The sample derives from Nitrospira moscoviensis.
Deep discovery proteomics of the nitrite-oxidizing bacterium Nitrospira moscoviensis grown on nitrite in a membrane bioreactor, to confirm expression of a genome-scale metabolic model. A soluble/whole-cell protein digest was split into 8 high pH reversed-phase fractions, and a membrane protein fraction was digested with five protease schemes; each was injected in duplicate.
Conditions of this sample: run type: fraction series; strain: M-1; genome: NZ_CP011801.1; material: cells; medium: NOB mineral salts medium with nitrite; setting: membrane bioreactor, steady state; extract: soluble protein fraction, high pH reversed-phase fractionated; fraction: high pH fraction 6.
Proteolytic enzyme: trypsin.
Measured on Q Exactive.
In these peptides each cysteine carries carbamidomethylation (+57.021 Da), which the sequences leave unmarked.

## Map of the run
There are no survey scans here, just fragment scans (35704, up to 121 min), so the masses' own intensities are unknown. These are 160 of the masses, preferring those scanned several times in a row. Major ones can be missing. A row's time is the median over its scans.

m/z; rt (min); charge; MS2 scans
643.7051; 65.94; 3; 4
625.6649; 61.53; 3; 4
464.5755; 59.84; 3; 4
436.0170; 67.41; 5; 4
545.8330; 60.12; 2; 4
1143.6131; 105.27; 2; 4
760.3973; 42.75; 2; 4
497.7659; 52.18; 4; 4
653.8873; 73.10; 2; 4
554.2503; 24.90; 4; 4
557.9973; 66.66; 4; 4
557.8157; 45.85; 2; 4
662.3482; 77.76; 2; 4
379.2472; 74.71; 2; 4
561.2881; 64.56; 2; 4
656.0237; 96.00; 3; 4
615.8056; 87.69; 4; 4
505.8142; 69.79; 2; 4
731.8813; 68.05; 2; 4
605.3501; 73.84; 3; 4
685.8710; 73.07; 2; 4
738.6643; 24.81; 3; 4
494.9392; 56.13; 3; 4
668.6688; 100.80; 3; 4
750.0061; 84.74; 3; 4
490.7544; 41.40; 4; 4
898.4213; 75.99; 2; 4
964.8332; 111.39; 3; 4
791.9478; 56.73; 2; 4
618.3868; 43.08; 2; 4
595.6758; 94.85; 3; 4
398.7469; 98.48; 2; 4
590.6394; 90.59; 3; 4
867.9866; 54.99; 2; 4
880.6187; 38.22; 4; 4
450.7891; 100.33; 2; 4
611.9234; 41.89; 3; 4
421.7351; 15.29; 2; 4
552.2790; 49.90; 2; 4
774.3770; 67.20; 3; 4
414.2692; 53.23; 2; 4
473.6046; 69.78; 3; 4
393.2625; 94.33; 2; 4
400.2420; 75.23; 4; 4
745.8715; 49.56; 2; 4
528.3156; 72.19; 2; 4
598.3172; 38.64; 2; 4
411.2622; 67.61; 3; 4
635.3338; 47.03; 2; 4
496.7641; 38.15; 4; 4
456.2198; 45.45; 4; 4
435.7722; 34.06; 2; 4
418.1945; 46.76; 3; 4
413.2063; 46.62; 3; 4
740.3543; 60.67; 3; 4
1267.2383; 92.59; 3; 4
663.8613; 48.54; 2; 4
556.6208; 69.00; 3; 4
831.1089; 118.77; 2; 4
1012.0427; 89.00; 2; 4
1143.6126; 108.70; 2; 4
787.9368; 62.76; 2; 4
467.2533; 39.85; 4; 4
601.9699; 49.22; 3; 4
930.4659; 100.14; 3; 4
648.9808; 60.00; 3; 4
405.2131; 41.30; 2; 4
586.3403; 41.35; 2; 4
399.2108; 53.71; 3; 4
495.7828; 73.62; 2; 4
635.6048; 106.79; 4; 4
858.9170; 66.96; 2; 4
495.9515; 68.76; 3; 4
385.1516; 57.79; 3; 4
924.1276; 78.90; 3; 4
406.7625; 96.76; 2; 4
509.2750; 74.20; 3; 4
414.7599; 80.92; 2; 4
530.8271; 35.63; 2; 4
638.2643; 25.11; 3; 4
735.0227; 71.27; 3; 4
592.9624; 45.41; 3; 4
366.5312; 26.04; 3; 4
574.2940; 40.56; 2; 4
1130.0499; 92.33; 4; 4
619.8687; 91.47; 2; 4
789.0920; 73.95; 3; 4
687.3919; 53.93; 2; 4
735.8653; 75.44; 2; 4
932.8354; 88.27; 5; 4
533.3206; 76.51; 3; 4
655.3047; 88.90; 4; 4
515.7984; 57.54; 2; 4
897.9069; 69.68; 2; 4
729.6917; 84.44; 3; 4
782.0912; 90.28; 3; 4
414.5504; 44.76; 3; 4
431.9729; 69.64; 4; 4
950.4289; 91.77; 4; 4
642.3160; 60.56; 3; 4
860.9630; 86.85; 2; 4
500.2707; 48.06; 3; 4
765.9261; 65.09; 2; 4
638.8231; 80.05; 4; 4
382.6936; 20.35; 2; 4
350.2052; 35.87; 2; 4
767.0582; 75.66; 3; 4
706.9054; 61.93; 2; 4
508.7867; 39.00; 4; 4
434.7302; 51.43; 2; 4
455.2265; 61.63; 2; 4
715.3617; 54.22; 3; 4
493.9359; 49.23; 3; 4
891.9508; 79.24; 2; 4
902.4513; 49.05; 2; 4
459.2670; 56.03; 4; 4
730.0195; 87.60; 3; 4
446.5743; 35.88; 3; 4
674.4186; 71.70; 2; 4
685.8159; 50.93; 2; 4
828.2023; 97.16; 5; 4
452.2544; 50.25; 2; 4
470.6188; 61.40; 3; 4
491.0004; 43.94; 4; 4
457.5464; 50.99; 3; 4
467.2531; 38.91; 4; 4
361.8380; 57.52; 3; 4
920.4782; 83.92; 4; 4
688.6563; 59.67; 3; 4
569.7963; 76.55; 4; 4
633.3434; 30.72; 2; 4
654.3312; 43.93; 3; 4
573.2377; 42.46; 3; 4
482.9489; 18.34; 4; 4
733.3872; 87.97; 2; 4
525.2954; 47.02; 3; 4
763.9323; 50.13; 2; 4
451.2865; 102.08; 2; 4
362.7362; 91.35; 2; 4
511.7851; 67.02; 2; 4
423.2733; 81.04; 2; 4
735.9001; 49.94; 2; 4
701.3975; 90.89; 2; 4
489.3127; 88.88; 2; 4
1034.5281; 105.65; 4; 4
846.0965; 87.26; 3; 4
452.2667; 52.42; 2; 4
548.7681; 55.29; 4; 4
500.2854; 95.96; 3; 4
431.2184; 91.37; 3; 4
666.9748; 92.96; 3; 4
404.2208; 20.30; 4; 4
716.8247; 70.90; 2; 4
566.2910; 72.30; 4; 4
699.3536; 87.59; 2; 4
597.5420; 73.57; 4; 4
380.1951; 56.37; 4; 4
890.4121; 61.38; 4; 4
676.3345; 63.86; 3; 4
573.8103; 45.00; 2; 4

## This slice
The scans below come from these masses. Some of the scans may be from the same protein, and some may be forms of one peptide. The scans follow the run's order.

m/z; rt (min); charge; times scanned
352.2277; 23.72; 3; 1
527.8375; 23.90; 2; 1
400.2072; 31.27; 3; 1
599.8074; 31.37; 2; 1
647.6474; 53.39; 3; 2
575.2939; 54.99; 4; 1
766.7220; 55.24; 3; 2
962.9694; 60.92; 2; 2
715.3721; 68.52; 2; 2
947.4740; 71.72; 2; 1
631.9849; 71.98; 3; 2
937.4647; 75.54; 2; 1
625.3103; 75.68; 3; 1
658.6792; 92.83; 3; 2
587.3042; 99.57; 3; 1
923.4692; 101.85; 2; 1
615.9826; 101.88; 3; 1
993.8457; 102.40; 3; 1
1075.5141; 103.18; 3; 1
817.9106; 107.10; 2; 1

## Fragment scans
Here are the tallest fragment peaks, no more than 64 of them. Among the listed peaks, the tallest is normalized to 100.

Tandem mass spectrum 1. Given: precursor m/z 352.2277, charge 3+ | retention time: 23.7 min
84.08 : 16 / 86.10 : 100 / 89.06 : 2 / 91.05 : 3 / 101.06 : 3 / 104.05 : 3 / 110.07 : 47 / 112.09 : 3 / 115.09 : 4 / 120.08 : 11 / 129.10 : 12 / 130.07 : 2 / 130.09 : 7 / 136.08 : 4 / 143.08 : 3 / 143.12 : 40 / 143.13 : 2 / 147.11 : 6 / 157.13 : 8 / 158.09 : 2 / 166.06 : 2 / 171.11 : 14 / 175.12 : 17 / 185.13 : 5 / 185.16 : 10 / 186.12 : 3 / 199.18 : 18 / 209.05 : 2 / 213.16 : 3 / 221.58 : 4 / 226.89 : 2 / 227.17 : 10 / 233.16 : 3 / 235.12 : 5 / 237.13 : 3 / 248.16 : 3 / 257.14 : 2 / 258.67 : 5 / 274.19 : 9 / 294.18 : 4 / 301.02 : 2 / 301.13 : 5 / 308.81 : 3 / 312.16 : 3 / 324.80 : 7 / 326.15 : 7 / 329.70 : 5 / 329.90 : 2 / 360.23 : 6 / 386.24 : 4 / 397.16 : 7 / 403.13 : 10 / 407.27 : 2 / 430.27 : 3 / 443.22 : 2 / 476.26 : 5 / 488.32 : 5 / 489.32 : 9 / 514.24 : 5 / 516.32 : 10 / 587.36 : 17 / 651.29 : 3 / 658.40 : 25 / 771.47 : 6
ID: AVILAAGVGKR
Estimated probability: 99%
Source protein: Putative Sugar nucleotidyltransferase (NITMOv2_0604, A0A0K2G7Y4)
What each peak is: {"y1 +R": 175.12, "y3 +GK": 360.23, "y5 +GV": 516.32, "y5²⁺": 258.67, "y6 +A": 587.36, "y6²⁺": 294.18, "y7 +A": 658.40, "y7²⁺": 329.70, "y8 +L": 771.47, "y8²⁺": 386.24, "b2 +AV": 171.11, "y1-NH3": 158.09, "a2": 143.12, "internal AA-CO": 115.09, "internal AA": 143.08, "internal LA-CO": 157.13, "internal LA": 185.13, "internal VI-CO": 185.16, "internal GK": 186.12, "internal IL-CO": 199.18, "internal VI": 213.16, "internal IL": 227.17, "imm K-NH3": 84.08, "imm L/I": 86.10, "imm R-NH3": 112.09}

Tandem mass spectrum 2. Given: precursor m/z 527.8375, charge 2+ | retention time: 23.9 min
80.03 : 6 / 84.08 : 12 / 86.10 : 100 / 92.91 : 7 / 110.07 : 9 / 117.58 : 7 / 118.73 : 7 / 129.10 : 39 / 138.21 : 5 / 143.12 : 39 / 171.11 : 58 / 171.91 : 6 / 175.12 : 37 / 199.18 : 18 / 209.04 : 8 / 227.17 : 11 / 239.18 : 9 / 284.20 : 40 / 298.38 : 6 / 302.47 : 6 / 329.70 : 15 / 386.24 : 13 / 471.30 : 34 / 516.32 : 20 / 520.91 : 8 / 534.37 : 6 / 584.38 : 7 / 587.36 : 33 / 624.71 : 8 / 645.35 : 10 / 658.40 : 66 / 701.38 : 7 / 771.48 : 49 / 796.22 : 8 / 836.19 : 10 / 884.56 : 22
The same neutral mass as scan 1, at another charge and at about the same time. The peaks in common include scan 1's b2, y1, y5, y6, y7, y7²⁺, y8 and y8²⁺.
ID: AVILAAGVGKR
Estimated probability: 99%
Source protein: Putative Sugar nucleotidyltransferase (NITMOv2_0604, A0A0K2G7Y4)
What each peak is: {"y1 +R": 175.12, "y5": 516.32, "y6 +A": 587.36, "y7 +A": 658.40, "y7²⁺": 329.70, "y8 +L": 771.48, "y8²⁺": 386.24, "y9 +I": 884.56, "b2 +AV": 171.11, "b3 +I": 284.20, "a2": 143.12, "internal IL-CO": 199.18, "internal IL": 227.17, "imm K-NH3": 84.08, "imm L/I": 86.10}

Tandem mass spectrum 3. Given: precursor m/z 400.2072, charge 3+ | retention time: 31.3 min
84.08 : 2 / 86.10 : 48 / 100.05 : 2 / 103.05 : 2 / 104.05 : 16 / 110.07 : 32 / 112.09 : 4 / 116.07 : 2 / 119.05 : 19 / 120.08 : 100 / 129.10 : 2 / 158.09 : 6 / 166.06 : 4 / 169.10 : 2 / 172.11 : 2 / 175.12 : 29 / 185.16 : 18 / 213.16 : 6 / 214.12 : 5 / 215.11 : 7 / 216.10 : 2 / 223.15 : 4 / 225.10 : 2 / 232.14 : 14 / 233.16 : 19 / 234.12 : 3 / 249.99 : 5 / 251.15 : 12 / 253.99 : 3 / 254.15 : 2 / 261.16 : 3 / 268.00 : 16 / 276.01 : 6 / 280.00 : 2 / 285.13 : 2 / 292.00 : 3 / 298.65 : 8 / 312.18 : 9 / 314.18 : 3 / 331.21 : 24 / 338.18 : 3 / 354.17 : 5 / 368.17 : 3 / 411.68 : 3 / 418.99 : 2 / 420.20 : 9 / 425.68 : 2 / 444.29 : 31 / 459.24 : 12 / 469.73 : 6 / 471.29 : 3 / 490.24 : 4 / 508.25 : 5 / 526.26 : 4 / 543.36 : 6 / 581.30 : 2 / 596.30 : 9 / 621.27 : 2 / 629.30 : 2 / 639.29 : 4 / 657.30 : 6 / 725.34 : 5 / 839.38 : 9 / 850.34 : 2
ID: FLVNEHFHR
Estimated probability: 99%
Source protein: Putative Sugar nucleotidyltransferase (NITMOv2_0604, A0A0K2G7Y4)
What each peak is: {"y1 +R": 175.12, "y2 +H": 312.18, "y3 +F": 459.24, "y4 +H": 596.30, "y4²⁺": 298.65, "y5 +E": 725.34, "y6 +N": 839.38, "y6²⁺": 420.20, "y7²⁺ +V": 469.73, "b2 +FL": 261.16, "y1-NH3": 158.09, "y5-H2O²⁺": 354.17, "y6-NH3²⁺": 411.68, "a2": 233.16, "internal LV-CO": 185.16, "internal LV": 213.16, "internal VN": 214.12, "internal HF": 285.13, "imm L/I": 86.10, "imm H": 110.07, "imm R-NH3": 112.09, "imm F": 120.08}
Probably mixed in: LHSTSMVLVGR, 3+, precursor 400.56. Ions: y2 232.14, b2 251.15, y3 331.21, b3 338.18, y4 444.29, b5 526.26, y5 543.36, b6 657.30

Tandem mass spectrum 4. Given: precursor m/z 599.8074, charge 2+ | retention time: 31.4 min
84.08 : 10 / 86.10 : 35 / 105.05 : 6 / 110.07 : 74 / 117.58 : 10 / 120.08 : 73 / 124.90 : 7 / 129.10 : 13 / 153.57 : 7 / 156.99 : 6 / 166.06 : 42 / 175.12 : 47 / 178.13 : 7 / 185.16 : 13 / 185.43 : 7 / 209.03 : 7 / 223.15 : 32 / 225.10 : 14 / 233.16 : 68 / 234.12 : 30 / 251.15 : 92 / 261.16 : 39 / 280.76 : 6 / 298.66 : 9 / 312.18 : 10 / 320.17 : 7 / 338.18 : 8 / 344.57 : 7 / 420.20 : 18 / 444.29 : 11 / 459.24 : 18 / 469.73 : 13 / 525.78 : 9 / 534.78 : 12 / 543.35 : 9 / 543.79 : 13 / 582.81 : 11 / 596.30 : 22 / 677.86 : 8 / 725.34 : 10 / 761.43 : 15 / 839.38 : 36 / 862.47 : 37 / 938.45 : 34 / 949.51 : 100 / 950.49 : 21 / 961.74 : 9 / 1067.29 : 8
The same neutral mass as scan 3, at another charge and at about the same time. Recurring here: scan 3's y2, y3, y4, y4²⁺, y5, y6, y6²⁺ and y7²⁺.
ID: FLVNEHFHR
Estimated probability: 99%
Source protein: Putative Sugar nucleotidyltransferase (NITMOv2_0604, A0A0K2G7Y4)
What each peak is: {"y1 +R": 175.12, "y2 +H": 312.18, "y3 +F": 459.24, "y4 +H": 596.30, "y4²⁺": 298.66, "y5 +E": 725.34, "y6 +N": 839.38, "y6²⁺": 420.20, "y7 +V": 938.45, "y7²⁺": 469.73, "b2 +FL": 261.16, "a2": 233.16, "imm L/I": 86.10, "imm H": 110.07, "imm F": 120.08}
Probably mixed in: LHSTSMVLVGR, 2+, precursor 600.33. Ions: b2 251.15, b3 338.18, y4 444.29, y7 761.43, y8 862.47, y9 949.51

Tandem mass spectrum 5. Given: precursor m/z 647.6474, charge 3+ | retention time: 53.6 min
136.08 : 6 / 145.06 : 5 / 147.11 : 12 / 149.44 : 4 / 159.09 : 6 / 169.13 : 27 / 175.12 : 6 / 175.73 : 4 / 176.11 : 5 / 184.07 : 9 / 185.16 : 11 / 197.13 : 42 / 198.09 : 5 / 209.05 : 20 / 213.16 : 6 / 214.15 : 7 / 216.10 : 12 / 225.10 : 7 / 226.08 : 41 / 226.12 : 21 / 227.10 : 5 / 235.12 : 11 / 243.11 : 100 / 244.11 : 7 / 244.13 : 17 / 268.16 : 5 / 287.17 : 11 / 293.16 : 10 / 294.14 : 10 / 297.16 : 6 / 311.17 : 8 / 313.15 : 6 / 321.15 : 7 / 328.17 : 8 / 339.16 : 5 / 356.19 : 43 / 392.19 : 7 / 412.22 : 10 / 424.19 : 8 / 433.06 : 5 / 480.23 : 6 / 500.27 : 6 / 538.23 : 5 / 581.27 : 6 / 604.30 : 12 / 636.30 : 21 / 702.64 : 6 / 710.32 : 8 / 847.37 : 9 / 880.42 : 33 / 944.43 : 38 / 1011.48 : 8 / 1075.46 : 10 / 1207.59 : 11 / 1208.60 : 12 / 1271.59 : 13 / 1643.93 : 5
ID: NQIVSGAPVMPHETWM[Oxidation]K
Estimated probability: 99%
Source protein: UDP-3-O-acylglucosamine N-acyltransferase (lpxD, A0A0K2GBE5)
What each peak is: {"y1 +K": 147.11, "y2 +M[Oxidation]": 294.14, "y3 +W": 480.23, "y4 +T": 581.27, "y5 +E": 710.32, "y6 +H": 847.37, "y6²⁺": 424.19, "y7 +P": 944.43, "y8 +M": 1075.46, "y8²⁺": 538.23, "y10 +PV": 1271.59, "y10²⁺": 636.30, "b2 +NQ": 243.11, "b3 +I": 356.19, "y6-CH4SO²⁺": 392.19, "y7-CH4SO": 880.42, "y10-CH4SO": 1207.59, "y10-CH4SO²⁺": 604.30, "b2-H2O": 225.10, "b2-NH3": 226.08, "b3-NH3": 339.16, "internal SG": 145.06, "internal PV-CO": 169.13, "internal IV-CO": 185.16, "internal PV": 197.13, "internal SGA-H2O": 198.09, "internal IV": 213.16, "internal SGA": 216.10, "internal GAP": 226.12, "internal PH": 235.12, "internal VSG": 244.13, "internal APV": 268.16, "internal SGAP": 313.15, "internal PVM": 328.17, "imm W": 159.09, "b2 13C": 244.11, "y10-CH4SO 13C": 1208.60}

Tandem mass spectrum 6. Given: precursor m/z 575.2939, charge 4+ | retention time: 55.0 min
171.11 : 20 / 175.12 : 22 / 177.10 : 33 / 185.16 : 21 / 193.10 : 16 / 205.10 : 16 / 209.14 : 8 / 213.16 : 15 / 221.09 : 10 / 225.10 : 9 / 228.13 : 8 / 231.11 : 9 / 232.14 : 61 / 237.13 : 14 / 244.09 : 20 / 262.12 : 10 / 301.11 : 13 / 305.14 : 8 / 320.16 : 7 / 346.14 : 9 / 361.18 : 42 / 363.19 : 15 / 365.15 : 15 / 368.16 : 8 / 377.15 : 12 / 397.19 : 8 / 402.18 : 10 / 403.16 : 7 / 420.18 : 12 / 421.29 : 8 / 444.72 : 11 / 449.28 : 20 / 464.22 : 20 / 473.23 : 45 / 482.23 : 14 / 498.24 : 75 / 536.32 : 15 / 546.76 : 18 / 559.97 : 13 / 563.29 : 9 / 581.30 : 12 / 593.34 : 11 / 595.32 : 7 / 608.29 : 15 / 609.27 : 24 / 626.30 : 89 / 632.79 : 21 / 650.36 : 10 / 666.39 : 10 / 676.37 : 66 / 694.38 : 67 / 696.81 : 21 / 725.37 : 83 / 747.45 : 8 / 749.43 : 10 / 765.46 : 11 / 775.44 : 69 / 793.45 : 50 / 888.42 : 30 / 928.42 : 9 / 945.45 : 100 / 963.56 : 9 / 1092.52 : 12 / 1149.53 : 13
ID: VIVHSGTVIGADGFGYVQHEGR
Estimated probability: 99%
Source protein: UDP-3-O-acylglucosamine N-acyltransferase (lpxD, A0A0K2GBE5)
What each peak is: {"y1 +R": 175.12, "y2 +G": 232.14, "y3 +E": 361.18, "y4 +H": 498.24, "y5 +Q": 626.30, "y6 +V": 725.37, "y6²⁺": 363.19, "y7 +Y": 888.42, "y7²⁺": 444.72, "y8 +G": 945.45, "y8²⁺": 473.23, "y9 +F": 1092.52, "y9²⁺": 546.76, "y10 +G": 1149.53, "y11²⁺ +D": 632.79, "y13²⁺ +GA": 696.81, "b2 +VI": 213.16, "b4 +VH": 449.28, "b5 +S": 536.32, "b6 +G": 593.34, "b7 +T": 694.38, "b8 +V": 793.45, "b10 +IG": 963.56, "y5-H2O": 608.29, "y5-NH3": 609.27, "y5-NH3²⁺": 305.14, "y8-NH3": 928.42, "y8-H2O²⁺": 464.22, "b7-H2O": 676.37, "b8-H2O": 775.44, "a2": 185.16, "a4": 421.29, "a7": 666.39, "a8": 765.46, "internal IG": 171.11, "internal GF-CO": 177.10, "internal GY-CO": 193.10, "internal GF": 205.10, "internal VH-CO": 209.14, "internal GY": 221.09, "internal HS": 225.10, "internal VQ": 228.13, "internal VH": 237.13, "internal GAD": 244.09, "internal GFG": 262.12, "internal GADG": 301.11, "internal GYV": 320.16, "internal FGY": 368.16, "internal DGFG": 377.15}

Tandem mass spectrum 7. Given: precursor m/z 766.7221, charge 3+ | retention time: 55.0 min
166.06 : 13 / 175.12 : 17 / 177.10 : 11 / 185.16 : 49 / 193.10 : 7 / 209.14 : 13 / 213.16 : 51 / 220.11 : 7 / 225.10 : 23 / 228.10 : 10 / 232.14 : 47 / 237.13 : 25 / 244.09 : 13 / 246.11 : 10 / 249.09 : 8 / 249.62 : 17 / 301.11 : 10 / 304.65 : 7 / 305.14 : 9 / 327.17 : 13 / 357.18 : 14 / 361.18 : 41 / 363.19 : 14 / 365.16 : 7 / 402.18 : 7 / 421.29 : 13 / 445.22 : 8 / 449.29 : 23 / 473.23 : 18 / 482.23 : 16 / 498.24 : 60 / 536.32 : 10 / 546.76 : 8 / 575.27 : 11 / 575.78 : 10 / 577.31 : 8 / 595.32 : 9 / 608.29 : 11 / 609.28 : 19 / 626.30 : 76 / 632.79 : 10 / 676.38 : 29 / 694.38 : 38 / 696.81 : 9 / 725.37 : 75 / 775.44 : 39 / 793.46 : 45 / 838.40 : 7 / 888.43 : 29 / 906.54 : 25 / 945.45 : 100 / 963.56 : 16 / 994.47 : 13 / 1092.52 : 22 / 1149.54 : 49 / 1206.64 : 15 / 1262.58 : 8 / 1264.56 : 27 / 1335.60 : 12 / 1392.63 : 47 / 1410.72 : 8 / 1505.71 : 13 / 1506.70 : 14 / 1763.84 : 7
The same neutral mass as scan 6, at another charge and at about the same time. Shared peaks include that scan's y7, y8, y8²⁺, y9, y9²⁺, y10, y11²⁺ and y13²⁺.
ID: VIVHSGTVIGADGFGYVQHEGR
Estimated probability: 99%
Source protein: UDP-3-O-acylglucosamine N-acyltransferase (lpxD, A0A0K2GBE5)
What each peak is: {"y1 +R": 175.12, "y2 +G": 232.14, "y3 +E": 361.18, "y4 +H": 498.24, "y4²⁺": 249.62, "y5 +Q": 626.30, "y6 +V": 725.37, "y6²⁺": 363.19, "y7 +Y": 888.43, "y8 +G": 945.45, "y8²⁺": 473.23, "y9 +F": 1092.52, "y9²⁺": 546.76, "y10 +G": 1149.54, "y10²⁺": 575.27, "y11 +D": 1264.56, "y11²⁺": 632.79, "y12 +A": 1335.60, "y13 +G": 1392.63, "y13²⁺": 696.81, "y14 +I": 1505.71, "b2 +VI": 213.16, "b4 +VH": 449.29, "b5 +S": 536.32, "b7 +GT": 694.38, "b8 +V": 793.46, "b9 +I": 906.54, "b10 +G": 963.56, "b13 +ADG": 1206.64, "b15 +FG": 1410.72, "y5-H2O": 608.29, "y5-NH3": 609.28, "y5-H2O²⁺": 304.65, "y5-NH3²⁺": 305.14, "b7-H2O": 676.38, "b8-H2O": 775.44, "a2": 185.16, "a4": 421.29, "internal VH-CO": 209.14, "internal HS": 225.10, "internal SGT-H2O": 228.10, "internal VH": 237.13, "internal GAD": 244.09, "internal SGT": 246.11, "internal GADG": 301.11, "internal IGAD": 357.18, "y14 13C": 1506.70}

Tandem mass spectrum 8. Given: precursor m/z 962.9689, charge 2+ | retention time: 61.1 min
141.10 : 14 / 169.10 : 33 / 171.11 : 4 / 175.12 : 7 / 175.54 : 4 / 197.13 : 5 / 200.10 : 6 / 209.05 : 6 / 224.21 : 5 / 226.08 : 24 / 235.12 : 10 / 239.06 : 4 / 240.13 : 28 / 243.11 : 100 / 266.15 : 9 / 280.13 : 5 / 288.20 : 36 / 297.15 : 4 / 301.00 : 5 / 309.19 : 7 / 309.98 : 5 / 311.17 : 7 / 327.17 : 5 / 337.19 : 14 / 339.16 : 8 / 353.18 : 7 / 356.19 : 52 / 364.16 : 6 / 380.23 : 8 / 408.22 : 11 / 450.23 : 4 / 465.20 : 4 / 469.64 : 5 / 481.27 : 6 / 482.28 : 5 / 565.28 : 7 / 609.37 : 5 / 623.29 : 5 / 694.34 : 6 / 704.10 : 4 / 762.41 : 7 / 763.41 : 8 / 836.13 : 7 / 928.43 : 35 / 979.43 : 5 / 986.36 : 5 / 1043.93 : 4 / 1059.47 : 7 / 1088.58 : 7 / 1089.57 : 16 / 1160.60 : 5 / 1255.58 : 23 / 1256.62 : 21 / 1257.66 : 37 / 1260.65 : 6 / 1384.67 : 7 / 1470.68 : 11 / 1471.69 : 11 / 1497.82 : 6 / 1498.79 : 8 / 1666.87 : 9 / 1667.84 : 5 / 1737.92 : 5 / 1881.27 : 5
Against scan 5, the neutral mass is about 16.00 Da lighter. The peaks in common include that scan's b2 and b3. Shifted by that mass: that scan's y4 to 565.28, y7 to 928.43, y8 to 1059.47, y10 to 1255.58.
ID: NQIVSGAPVMPHETWMK
Estimated probability: 90%
Source protein: UDP-3-O-acylglucosamine N-acyltransferase (lpxD, A0A0K2GBE5)
What each peak is: {"y4": 565.28, "y7 +PHE": 928.43, "y8 +M": 1059.47, "y10 +PV": 1255.58, "y13 +SGA": 1470.68, "b2 +NQ": 243.11, "b3 +I": 356.19, "b2-NH3": 226.08, "b3-NH3": 339.16, "internal PHE": 364.16, "y13 13C": 1471.69}

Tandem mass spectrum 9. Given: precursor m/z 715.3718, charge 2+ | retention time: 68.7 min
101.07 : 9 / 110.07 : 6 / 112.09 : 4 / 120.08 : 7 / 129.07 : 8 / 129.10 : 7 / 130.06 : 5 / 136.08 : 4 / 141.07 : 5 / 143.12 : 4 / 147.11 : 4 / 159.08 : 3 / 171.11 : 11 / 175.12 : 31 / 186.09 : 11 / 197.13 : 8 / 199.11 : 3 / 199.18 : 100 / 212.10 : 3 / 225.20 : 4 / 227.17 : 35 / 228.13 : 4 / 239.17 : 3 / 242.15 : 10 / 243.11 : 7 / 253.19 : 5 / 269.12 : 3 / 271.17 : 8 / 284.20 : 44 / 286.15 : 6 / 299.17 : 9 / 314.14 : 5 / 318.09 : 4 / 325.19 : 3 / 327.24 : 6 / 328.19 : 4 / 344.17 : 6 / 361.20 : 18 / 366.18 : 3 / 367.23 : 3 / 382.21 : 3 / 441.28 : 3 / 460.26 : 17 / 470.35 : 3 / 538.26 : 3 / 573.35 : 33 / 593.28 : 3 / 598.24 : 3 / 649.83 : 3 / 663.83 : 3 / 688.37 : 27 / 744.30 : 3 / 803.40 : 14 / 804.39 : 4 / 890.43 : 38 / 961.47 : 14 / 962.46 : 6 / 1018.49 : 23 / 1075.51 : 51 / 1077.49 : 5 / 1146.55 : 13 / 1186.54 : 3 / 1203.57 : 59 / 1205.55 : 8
ID: LLGAGGASDDIVWR
Estimated probability: 99%
Source protein: DUF5615 domain-containing protein (NITMOv2_3591, A0A0K2GGA5)
What each peak is: {"y1 +R": 175.12, "y2 +W": 361.20, "y3 +V": 460.26, "y4 +I": 573.35, "y5 +D": 688.37, "y6 +D": 803.40, "y7 +S": 890.43, "y8 +A": 961.47, "y9 +G": 1018.49, "y10 +G": 1075.51, "y10²⁺": 538.26, "y11 +A": 1146.55, "y12 +G": 1203.57, "b2 +LL": 227.17, "b3 +G": 284.20, "y2-NH3": 344.17, "y12-NH3": 1186.54, "y12-H2O²⁺": 593.28, "y13-H2O²⁺": 649.83, "a2": 199.18, "internal GA-CO": 101.07, "internal GA": 129.07, "internal AS-H2O": 141.07, "internal LG-CO": 143.12, "internal AS": 159.08, "internal LG": 171.11, "internal GAG": 186.09, "internal LGA": 242.15, "internal GAGG": 243.11, "internal LGAG": 299.17, "internal SDD": 318.09, "imm R-NH3": 112.09}

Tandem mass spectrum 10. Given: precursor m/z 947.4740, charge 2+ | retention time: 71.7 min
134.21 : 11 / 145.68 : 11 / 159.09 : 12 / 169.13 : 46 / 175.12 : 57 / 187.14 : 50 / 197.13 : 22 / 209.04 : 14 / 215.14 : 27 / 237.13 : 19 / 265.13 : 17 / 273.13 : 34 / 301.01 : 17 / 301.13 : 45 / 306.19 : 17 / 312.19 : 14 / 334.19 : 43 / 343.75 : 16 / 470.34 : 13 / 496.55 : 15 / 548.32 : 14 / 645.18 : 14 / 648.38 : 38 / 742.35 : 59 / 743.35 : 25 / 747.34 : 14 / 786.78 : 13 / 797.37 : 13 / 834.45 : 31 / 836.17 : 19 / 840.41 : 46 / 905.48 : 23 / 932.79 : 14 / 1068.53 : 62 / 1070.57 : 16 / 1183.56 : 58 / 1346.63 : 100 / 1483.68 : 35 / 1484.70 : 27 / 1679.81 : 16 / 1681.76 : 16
ID: TLPVHYDYAGEGVGFLR
Estimated probability: 99%
Source protein: Putative Sugar nucleotidyltransferase (NITMOv2_0604, A0A0K2G7Y4)
What each peak is: {"y1 +R": 175.12, "y6": 648.38, "y8 +GE": 834.45, "y9 +A": 905.48, "y10 +Y": 1068.53, "y11 +D": 1183.56, "y12 +Y": 1346.63, "y13 +H": 1483.68, "y13²⁺": 742.35, "y15 +PV": 1679.81, "y15²⁺": 840.41, "b2 +TL": 215.14, "b3 +P": 312.19, "b5 +VH": 548.32, "b2-H2O": 197.13, "a2": 187.14, "internal VH": 237.13, "internal HY-CO": 273.13, "internal HY": 301.13, "internal PVH": 334.19}

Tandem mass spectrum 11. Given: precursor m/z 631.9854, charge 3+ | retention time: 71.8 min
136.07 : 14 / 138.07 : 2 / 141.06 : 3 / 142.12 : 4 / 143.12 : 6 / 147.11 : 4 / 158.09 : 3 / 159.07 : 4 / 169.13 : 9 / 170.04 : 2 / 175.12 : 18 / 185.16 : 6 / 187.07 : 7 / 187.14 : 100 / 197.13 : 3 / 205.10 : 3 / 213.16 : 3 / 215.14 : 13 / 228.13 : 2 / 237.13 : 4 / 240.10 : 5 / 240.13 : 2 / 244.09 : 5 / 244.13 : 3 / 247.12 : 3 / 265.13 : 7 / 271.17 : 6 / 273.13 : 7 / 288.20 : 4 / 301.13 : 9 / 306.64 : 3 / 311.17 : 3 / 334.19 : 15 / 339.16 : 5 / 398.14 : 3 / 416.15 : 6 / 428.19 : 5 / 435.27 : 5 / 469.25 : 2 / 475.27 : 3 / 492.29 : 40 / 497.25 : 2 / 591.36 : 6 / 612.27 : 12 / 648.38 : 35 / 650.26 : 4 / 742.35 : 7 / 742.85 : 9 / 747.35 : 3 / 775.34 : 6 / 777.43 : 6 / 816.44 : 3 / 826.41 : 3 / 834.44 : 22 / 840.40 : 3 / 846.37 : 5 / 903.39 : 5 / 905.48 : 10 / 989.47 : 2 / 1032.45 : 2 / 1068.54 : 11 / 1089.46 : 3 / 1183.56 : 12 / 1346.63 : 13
The same neutral mass as scan 10, at another charge and at about the same time. Shared peaks include scan 10's y6, y8, y9, y10, y11, y12, y13²⁺ and y15²⁺.
ID: TLPVHYDYAGEGVGFLR
Estimated probability: 99%
Source protein: Putative Sugar nucleotidyltransferase (NITMOv2_0604, A0A0K2G7Y4)
What each peak is: {"y1 +R": 175.12, "y2 +L": 288.20, "y3 +F": 435.27, "y4 +G": 492.29, "y5 +V": 591.36, "y6 +G": 648.38, "y7 +E": 777.43, "y8 +G": 834.44, "y9 +A": 905.48, "y10 +Y": 1068.54, "y11 +D": 1183.56, "y12 +Y": 1346.63, "y13²⁺ +H": 742.35, "y15²⁺ +PV": 840.40, "b2 +TL": 215.14, "b7": 826.41, "b8 +Y": 989.47, "y1-NH3": 158.09, "y2-NH3": 271.17, "y4-NH3": 475.27, "y8-H2O": 816.44, "b2-H2O": 197.13, "a2": 187.14, "internal GE-CO": 159.07, "internal GE": 187.07, "internal GF": 205.10, "internal VH": 237.13, "internal GEG": 244.09, "internal HY-CO": 273.13, "internal HY": 301.13, "internal PVH": 334.19, "internal HYD": 416.15, "internal PVHY": 497.25, "internal PVHYD": 612.27, "internal PVHYDY": 775.34, "imm Y": 136.07, "y13²⁺ 13C": 742.85}

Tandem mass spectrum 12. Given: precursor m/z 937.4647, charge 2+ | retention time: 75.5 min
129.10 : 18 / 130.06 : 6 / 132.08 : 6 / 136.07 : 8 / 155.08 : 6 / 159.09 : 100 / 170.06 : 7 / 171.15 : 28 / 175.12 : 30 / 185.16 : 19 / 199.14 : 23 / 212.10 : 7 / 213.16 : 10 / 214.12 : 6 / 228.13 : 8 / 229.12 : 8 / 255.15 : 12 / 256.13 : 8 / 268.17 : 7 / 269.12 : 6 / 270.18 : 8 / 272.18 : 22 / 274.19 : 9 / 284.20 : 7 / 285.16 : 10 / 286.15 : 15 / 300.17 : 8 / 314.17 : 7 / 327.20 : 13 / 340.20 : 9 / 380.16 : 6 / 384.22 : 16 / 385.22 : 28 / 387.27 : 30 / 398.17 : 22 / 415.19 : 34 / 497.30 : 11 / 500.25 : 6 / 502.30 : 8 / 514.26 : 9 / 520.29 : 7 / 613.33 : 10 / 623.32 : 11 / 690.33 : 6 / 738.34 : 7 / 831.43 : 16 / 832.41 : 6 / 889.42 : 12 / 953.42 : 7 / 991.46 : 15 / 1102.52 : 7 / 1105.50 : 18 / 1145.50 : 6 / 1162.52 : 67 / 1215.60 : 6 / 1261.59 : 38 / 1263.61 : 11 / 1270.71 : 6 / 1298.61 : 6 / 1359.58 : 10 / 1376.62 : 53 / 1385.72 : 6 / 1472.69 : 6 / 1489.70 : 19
ID: VVWLDVGNCSNQDLVR
Estimated probability: 99%
Source protein: DUF5615 domain-containing protein (NITMOv2_3591, A0A0K2GGA5)
What each peak is: {"y1 +R": 175.12, "y2 +V": 274.19, "y3 +L": 387.27, "y4 +D": 502.30, "y7 +SNQ": 831.43, "y8 +C": 991.46, "y9 +N": 1105.50, "y10 +G": 1162.52, "y11 +V": 1261.59, "y12 +D": 1376.62, "y13 +L": 1489.70, "b2 +VV": 199.14, "b3 +W": 385.22, "b5 +LD": 613.33, "y10-NH3": 1145.50, "y12-NH3": 1359.58, "a2": 171.15, "internal LD": 229.12, "internal WL-CO": 272.18, "internal VW": 286.15, "internal WL": 300.17, "internal WLD": 415.19, "internal VWLD": 514.26, "imm W": 159.09}
Probably mixed in: IVGGVAVINVGAATETEM[Oxidation]K, 2+, precursor 937.99. Ions: b2 213.16, b3 270.18, b4 327.20, b6 497.30, y9 953.42

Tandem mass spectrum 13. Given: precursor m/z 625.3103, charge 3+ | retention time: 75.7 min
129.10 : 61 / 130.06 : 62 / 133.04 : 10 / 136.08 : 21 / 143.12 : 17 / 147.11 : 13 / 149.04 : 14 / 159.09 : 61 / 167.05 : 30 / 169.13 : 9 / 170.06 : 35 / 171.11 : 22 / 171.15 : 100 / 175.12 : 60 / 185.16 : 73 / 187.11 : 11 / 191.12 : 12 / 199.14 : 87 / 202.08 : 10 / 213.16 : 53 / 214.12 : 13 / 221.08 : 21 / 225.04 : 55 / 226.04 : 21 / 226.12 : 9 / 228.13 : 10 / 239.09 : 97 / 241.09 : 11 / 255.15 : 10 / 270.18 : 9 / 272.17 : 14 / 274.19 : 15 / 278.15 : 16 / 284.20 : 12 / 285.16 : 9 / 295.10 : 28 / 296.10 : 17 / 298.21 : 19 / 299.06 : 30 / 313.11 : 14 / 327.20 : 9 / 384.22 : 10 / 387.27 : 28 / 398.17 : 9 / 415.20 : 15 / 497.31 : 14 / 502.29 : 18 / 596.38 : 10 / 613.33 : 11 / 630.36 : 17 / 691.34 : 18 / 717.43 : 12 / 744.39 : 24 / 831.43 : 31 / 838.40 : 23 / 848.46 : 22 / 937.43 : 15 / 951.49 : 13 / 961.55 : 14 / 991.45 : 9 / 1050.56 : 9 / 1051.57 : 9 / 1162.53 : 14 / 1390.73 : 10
The same neutral mass as scan 12, at another charge and at about the same time. Shared peaks include scan 12's b5, y1, y2, y3, y4, y7, y8 and y10.
ID: VVWLDVGNCSNQDLVR
Estimated probability: 99%
Source protein: DUF5615 domain-containing protein (NITMOv2_3591, A0A0K2GGA5)
What each peak is: {"y1 +R": 175.12, "y2 +V": 274.19, "y3 +L": 387.27, "y4 +D": 502.29, "y5 +Q": 630.36, "y6 +N": 744.39, "y7 +S": 831.43, "y8 +C": 991.45, "y10 +GN": 1162.53, "y14²⁺": 838.40, "b2 +VV": 199.14, "b5 +WLD": 613.33, "a2": 171.15, "internal WLD": 415.20, "imm C(cam)": 133.04, "imm W": 159.09}

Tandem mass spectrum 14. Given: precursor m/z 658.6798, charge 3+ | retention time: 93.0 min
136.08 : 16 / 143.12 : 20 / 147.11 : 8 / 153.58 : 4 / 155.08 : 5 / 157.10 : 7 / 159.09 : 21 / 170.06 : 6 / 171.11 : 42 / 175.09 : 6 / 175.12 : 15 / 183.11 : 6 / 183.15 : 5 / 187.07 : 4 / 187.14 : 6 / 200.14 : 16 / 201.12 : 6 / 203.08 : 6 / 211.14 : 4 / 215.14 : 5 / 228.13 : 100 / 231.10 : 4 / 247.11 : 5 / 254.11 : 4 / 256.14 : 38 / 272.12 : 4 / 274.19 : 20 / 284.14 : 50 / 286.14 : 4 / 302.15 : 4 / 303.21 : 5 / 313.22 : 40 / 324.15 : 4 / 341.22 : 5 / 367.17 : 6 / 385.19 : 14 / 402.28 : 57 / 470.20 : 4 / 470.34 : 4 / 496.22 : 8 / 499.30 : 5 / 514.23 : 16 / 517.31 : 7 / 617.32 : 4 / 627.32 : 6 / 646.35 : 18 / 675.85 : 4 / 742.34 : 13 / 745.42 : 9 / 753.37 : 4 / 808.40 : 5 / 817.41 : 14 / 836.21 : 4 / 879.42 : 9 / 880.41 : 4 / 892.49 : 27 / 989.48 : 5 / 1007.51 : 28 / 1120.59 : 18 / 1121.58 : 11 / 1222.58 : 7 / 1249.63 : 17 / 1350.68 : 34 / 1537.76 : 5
ID: IGGLPWTEIDFVEDVRK
Estimated probability: 99%
Source protein: Putative Sugar nucleotidyltransferase (NITMOv2_0604, A0A0K2G7Y4)
What each peak is: {"y1 +K": 147.11, "y2 +R": 303.21, "y3 +V": 402.28, "y4 +D": 517.31, "y5 +E": 646.35, "y6 +V": 745.42, "y7 +F": 892.49, "y8 +D": 1007.51, "y9 +I": 1120.59, "y10 +E": 1249.63, "y11 +T": 1350.68, "y11²⁺": 675.85, "y13²⁺ +PW": 817.41, "b2 +IG": 171.11, "b3 +G": 228.13, "b4 +L": 341.22, "y4-H2O": 499.30, "y13-H2O²⁺": 808.40, "a2": 143.12, "a3": 200.14, "a4": 313.22, "internal LP-CO": 183.15, "internal LP": 211.14, "internal TE": 231.10, "internal PW-CO": 256.14, "internal PW": 284.14, "internal PWT-H2O": 367.17, "internal PWT": 385.19, "internal PWTE": 514.23, "internal PWTEID": 742.34, "imm W": 159.09}

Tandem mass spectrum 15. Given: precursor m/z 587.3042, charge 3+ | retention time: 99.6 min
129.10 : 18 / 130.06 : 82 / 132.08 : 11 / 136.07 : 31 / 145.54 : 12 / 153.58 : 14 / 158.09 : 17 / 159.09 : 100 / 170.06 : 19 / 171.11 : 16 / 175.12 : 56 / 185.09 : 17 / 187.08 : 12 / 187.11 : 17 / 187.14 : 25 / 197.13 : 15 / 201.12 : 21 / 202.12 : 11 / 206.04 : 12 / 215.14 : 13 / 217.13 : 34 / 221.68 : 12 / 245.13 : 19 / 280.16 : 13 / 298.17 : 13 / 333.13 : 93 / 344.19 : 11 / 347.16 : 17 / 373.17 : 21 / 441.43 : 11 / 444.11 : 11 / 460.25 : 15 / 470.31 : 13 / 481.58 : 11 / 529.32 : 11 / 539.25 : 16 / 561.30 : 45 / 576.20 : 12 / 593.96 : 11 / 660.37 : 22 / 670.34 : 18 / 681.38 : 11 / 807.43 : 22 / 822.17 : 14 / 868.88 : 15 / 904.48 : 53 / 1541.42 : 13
ID: IGSDPSIWPFVTLGDR
Estimated probability: 99%
Source protein: UDP-3-O-acylglucosamine N-acyltransferase (lpxD, A0A0K2GBE5)
What each peak is: {"y1 +R": 175.12, "y3 +GD": 347.16, "y4 +L": 460.25, "y5 +T": 561.30, "y6 +V": 660.37, "y7 +F": 807.43, "y8 +P": 904.48, "b2 +IG": 171.11, "b4 +SD": 373.17, "b7 +PSI": 670.34, "y1-NH3": 158.09, "b6-H2O": 539.25, "internal PSI-H2O": 280.16, "internal PSI": 298.17, "internal PFV": 344.19, "imm W": 159.09}

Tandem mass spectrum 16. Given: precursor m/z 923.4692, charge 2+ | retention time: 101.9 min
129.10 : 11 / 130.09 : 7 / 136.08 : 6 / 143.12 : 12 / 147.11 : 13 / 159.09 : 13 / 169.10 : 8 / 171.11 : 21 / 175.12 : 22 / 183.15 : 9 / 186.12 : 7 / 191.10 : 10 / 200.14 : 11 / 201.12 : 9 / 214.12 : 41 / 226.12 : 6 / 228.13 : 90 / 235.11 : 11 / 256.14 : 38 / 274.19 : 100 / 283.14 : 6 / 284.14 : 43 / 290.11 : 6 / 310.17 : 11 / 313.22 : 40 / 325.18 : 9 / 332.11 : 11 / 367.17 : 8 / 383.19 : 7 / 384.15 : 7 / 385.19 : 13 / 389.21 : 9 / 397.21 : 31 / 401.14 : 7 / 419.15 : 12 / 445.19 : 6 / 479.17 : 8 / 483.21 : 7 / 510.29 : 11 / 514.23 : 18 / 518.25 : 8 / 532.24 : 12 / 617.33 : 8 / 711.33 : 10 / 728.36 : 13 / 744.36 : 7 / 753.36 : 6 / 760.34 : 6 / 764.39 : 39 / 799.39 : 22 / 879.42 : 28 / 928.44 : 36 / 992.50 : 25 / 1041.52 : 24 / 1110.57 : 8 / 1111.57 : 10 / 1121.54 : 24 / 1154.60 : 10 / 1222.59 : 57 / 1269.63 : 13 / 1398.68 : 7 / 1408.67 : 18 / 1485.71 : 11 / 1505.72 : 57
Relative to scan 14, this peptide measures about 128.09 Da lighter. Recurring here: scan 14's b2 and b3. Moved by the same mass: that scan's y2 to 175.12 (y1 here), y3 to 274.19 (y2 here), y4 to 389.21 (y3 here), y5 to 518.25 (y4 here), y6 to 617.33 (y5 here).
ID: IGGLPWTEIDFVEDVR
Estimated probability: 99%
Source protein: Putative Sugar nucleotidyltransferase (NITMOv2_0604, A0A0K2G7Y4)
What each peak is: {"y1 +R": 175.12, "y2 +V": 274.19, "y3 +D": 389.21, "y4 +E": 518.25, "y5 +V": 617.33, "y6 +F": 764.39, "y7 +D": 879.42, "y8 +I": 992.50, "y9 +E": 1121.54, "y10 +T": 1222.59, "y11 +W": 1408.67, "y12 +P": 1505.72, "y12²⁺": 753.36, "b2 +IG": 171.11, "b3 +G": 228.13, "y12-H2O²⁺": 744.36, "a2": 143.12, "a3": 200.14, "internal PW-CO": 256.14, "internal PW": 284.14, "internal GGLP": 325.18, "internal PWT": 385.19, "internal PWTE": 514.23, "imm W": 159.09}

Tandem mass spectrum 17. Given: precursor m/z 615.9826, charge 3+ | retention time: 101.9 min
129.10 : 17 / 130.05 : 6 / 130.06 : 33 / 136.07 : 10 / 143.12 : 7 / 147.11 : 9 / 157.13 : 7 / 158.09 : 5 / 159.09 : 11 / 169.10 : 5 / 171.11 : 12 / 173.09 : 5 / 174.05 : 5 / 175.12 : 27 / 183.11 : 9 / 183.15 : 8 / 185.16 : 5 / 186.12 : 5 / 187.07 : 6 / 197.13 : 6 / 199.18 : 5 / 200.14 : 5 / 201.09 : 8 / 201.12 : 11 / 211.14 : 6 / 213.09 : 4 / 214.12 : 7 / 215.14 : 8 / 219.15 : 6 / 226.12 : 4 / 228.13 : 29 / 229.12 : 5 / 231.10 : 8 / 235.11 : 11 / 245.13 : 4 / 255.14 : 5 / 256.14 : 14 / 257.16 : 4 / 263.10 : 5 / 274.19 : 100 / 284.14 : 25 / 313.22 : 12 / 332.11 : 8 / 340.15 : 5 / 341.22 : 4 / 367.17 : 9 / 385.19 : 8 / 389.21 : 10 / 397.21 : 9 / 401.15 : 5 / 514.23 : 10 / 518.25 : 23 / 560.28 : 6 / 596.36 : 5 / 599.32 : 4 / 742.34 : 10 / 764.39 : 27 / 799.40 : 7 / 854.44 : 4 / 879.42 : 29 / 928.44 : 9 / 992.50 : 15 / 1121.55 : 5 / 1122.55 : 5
Same neutral mass as scan 16, at another charge and at about the same time. Recurring here: scan 16's y1, y2, y3, y4, y6, y7, y8 and y9.
ID: IGGLPWTEIDFVEDVR
Estimated probability: 99%
Source protein: Putative Sugar nucleotidyltransferase (NITMOv2_0604, A0A0K2G7Y4)
What each peak is: {"y1 +R": 175.12, "y2 +V": 274.19, "y3 +D": 389.21, "y4 +E": 518.25, "y6 +FV": 764.39, "y7 +D": 879.42, "y8 +I": 992.50, "y9 +E": 1121.55, "b2 +IG": 171.11, "b3 +G": 228.13, "b4 +L": 341.22, "b8": 854.44, "y1-NH3": 158.09, "y2-NH3": 257.16, "y5-H2O": 599.32, "a2": 143.12, "a3": 200.14, "a4": 313.22, "internal LP-CO": 183.15, "internal ID-CO": 201.12, "internal LP": 211.14, "internal TE-H2O": 213.09, "internal ID": 229.12, "internal TE": 231.10, "internal DF-CO": 235.11, "internal PW-CO": 256.14, "internal DF": 263.10, "internal PW": 284.14, "internal PWT-H2O": 367.17, "internal PWT": 385.19, "internal PWTE": 514.23, "internal PWTEID": 742.34, "imm W": 159.09, "y9 13C": 1122.55}

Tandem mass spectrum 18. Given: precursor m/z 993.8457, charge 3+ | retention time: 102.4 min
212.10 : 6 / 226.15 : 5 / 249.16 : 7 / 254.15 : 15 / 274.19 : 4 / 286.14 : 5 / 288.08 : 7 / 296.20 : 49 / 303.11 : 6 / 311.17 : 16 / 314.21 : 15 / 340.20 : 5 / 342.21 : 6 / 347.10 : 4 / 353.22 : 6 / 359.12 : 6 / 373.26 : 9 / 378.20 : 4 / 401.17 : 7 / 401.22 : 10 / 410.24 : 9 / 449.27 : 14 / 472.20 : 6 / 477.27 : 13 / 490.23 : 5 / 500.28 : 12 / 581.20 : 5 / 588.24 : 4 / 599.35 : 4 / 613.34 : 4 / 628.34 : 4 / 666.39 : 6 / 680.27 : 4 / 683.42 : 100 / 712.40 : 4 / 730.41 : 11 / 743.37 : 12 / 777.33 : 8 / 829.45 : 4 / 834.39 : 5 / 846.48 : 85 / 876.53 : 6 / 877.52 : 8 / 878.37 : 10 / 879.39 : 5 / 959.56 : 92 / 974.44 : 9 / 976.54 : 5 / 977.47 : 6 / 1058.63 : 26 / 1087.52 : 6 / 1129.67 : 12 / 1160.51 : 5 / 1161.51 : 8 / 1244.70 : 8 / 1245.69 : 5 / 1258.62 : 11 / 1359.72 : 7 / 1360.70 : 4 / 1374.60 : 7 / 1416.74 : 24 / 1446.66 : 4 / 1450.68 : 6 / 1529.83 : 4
ID: VTLYPGVFVGADCAIGDDAVLYPNVVVR
Estimated probability: 99%
Source protein: UDP-3-O-acylglucosamine N-acyltransferase (lpxD, A0A0K2GBE5)
What each peak is: {"y2 +VR": 274.19, "y3 +V": 373.26, "y6 +PNV": 683.42, "y6²⁺": 342.21, "y7 +Y": 846.48, "y8 +L": 959.56, "y9 +V": 1058.63, "y10 +A": 1129.67, "y11 +D": 1244.70, "y12 +D": 1359.72, "y13 +G": 1416.74, "y14 +I": 1529.83, "b3 +VTL": 314.21, "b4 +Y": 477.27, "b7 +PGV": 730.41, "b9 +FV": 976.54, "b14": 1450.68, "y6-NH3": 666.39, "y7-NH3": 829.45, "b3-H2O": 296.20, "b6-H2O": 613.34, "b7-H2O": 712.40, "a4": 449.27, "internal PN": 212.10, "internal PGV": 254.15, "internal IGD": 286.14, "internal GDD": 288.08, "internal PNV": 311.17, "internal ADC": 347.10, "internal GDDA": 359.12, "internal TLY": 378.20, "internal IGDD": 401.17, "internal PGVF": 401.22, "internal PNVV": 410.24, "internal PGVFV": 500.28}

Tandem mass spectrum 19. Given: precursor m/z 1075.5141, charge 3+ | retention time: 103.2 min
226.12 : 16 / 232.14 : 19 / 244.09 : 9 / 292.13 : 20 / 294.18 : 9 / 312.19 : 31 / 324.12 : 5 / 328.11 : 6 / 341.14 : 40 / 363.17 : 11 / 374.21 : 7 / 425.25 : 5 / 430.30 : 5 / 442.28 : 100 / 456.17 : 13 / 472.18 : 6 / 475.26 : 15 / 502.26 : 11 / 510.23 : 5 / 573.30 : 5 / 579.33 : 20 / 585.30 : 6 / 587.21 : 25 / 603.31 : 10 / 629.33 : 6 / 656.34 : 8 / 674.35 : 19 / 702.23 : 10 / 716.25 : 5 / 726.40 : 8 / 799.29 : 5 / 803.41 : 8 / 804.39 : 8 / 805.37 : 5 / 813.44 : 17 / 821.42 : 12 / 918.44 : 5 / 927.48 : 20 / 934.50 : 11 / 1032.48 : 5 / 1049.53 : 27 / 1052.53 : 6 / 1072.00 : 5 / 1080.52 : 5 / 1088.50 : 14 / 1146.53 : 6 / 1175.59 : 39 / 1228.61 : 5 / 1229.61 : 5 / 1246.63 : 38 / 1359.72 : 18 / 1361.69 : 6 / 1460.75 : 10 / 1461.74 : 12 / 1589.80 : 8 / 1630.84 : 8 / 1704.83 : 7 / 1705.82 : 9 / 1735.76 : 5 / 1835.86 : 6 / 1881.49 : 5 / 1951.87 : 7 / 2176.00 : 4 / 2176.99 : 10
ID: TPIYQAFIDPQDMDETLATFNSFHPIGR
Estimated probability: 99%
Source protein: Putative 3-oxoacyl-(Acyl-carrier-protein) reductase (NITMOv2_4239, A0A0K2GI21)
What each peak is: {"y2 +GR": 232.14, "y4 +PI": 442.28, "y5 +H": 579.33, "y6 +F": 726.40, "y7 +S": 813.44, "y8 +N": 927.48, "y10 +TF": 1175.59, "y11 +A": 1246.63, "y12 +L": 1359.72, "y13 +T": 1460.75, "y14 +E": 1589.80, "y15 +D": 1704.83, "y16 +M": 1835.86, "y16²⁺": 918.44, "y19 +PQD": 2176.00, "y19²⁺": 1088.50, "b3 +TPI": 312.19, "b4 +Y": 475.26, "b5 +Q": 603.31, "b6 +A": 674.35, "b7 +F": 821.42, "b8 +I": 934.50, "b9 +D": 1049.53, "y4-NH3": 425.25, "y11-H2O": 1228.61, "y11-NH3": 1229.61, "b3-H2O": 294.18, "b5-H2O": 585.30, "b6-H2O": 656.34, "b7-H2O": 803.41, "b7-NH3": 804.39, "internal PQ": 226.12, "internal QD": 244.09, "internal YQ": 292.13, "internal DPQ": 341.14, "internal YQA": 363.17, "internal PIY": 374.21, "internal DPQD": 456.17, "internal PQDM": 472.18, "internal PIYQ": 502.26, "internal YQAF": 510.23, "internal PIYQA": 573.30, "internal PQDMD": 587.21, "internal PQDMDE": 716.25, "y13 13C": 1461.74}

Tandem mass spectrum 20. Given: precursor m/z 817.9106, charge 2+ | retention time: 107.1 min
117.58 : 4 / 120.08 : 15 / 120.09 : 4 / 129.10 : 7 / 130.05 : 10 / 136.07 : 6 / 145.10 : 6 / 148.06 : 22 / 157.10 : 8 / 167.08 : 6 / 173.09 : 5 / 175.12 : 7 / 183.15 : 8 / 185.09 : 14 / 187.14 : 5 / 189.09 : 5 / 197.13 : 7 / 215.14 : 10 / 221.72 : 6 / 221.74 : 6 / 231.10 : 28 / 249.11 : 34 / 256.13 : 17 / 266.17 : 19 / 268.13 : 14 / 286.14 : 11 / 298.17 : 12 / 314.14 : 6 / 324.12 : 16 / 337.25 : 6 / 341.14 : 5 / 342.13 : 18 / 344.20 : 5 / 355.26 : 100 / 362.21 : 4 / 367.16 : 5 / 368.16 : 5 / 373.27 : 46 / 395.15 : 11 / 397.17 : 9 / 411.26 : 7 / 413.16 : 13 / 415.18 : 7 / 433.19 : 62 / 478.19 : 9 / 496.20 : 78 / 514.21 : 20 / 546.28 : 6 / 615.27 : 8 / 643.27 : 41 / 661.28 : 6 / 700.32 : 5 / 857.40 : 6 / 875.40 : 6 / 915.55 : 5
ID: [Gln->pyro-Glu]-QETATFLTLTLPSTE
Estimated probability: 99%
Source protein: DUF5615 domain-containing protein (NITMOv2_3591, A0A0K2GGA5)
What each peak is: {"y1 +E": 148.06, "y2 +T": 249.11, "y4 +PS": 433.19, "b3 +[Gln->pyro-Glu]-QET": 342.13, "b4 +A": 413.16, "b5 +T": 514.21, "b6 +F": 661.28, "y1-H2O": 130.05, "y2-H2O": 231.10, "y4-H2O": 415.18, "b3-H2O": 324.12, "b4-H2O": 395.15, "b5-H2O": 496.20, "b6-H2O": 643.27, "b8-H2O": 857.40, "internal TA-CO": 145.10, "internal PS-CO": 157.10, "internal PS-H2O": 167.08, "internal TA": 173.09, "internal PS": 185.09, "internal LT-CO": 187.14, "internal ST": 189.09, "internal LT-H2O": 197.13, "internal LT": 215.14, "internal PST-H2O": 268.13, "internal PST": 286.14, "internal LPS": 298.17, "internal TFL": 362.21, "imm F": 120.08}

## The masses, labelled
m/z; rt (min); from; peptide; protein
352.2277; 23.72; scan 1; AVILAAGVGKR; Putative Sugar nucleotidyltransferase (A0A0K2G7Y4)
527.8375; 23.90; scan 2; AVILAAGVGKR; Putative Sugar nucleotidyltransferase (A0A0K2G7Y4)
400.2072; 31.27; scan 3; FLVNEHFHR; Putative Sugar nucleotidyltransferase (A0A0K2G7Y4)
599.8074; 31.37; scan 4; FLVNEHFHR; Putative Sugar nucleotidyltransferase (A0A0K2G7Y4)
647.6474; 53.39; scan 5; NQIVSGAPVMPHETWM[Oxidation]K; lpxD
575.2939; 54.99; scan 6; VIVHSGTVIGADGFGYVQHEGR; lpxD
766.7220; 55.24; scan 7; VIVHSGTVIGADGFGYVQHEGR; lpxD
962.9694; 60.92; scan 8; NQIVSGAPVMPHETWMK; lpxD
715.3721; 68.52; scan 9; LLGAGGASDDIVWR; DUF5615 domain-containing protein (A0A0K2GGA5)
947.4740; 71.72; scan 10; TLPVHYDYAGEGVGFLR; Putative Sugar nucleotidyltransferase (A0A0K2G7Y4)
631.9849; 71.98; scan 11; TLPVHYDYAGEGVGFLR; Putative Sugar nucleotidyltransferase (A0A0K2G7Y4)
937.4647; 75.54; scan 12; VVWLDVGNCSNQDLVR; DUF5615 domain-containing protein (A0A0K2GGA5)
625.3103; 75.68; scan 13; VVWLDVGNCSNQDLVR; DUF5615 domain-containing protein (A0A0K2GGA5)
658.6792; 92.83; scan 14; IGGLPWTEIDFVEDVRK; Putative Sugar nucleotidyltransferase (A0A0K2G7Y4)
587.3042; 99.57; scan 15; IGSDPSIWPFVTLGDR; lpxD
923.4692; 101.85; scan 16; IGGLPWTEIDFVEDVR; Putative Sugar nucleotidyltransferase (A0A0K2G7Y4)
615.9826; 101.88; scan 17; IGGLPWTEIDFVEDVR; Putative Sugar nucleotidyltransferase (A0A0K2G7Y4)
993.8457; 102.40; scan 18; VTLYPGVFVGADCAIGDDAVLYPNVVVR; lpxD
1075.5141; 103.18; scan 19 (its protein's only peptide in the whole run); TPIYQAFIDPQDMDETLATFNSFHPIGR; Putative 3-oxoacyl-(Acyl-carrier-protein) reductase (A0A0K2GI21) (rests on one peptide)
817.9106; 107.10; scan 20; [Gln->pyro-Glu]-QETATFLTLTLPSTE; DUF5615 domain-containing protein (A0A0K2GGA5)

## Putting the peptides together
- Scans 1, 2, 3, 4, 10, 11, 14, 16 and 17: 5 peptides of Putative Sugar nucleotidyltransferase (NITMOv2_0604, A0A0K2G7Y4). These scans cover residues 3-13, 75-83, 154-170 and 214-230 of its 239 residues.
- Scans 5, 6, 7, 8, 15 and 18: 4 peptides of UDP-3-O-acylglucosamine N-acyltransferase (lpxD, A0A0K2GBE5). These scans cover residues 117-132, 139-166, 175-196 and 303-319 of its 363 residues.
- Scans 9, 12, 13 and 20: 3 peptides of DUF5615 domain-containing protein (NITMOv2_3591, A0A0K2GGA5). These scans cover residues 30-43, 72-87 and 102-116 of its 116 residues.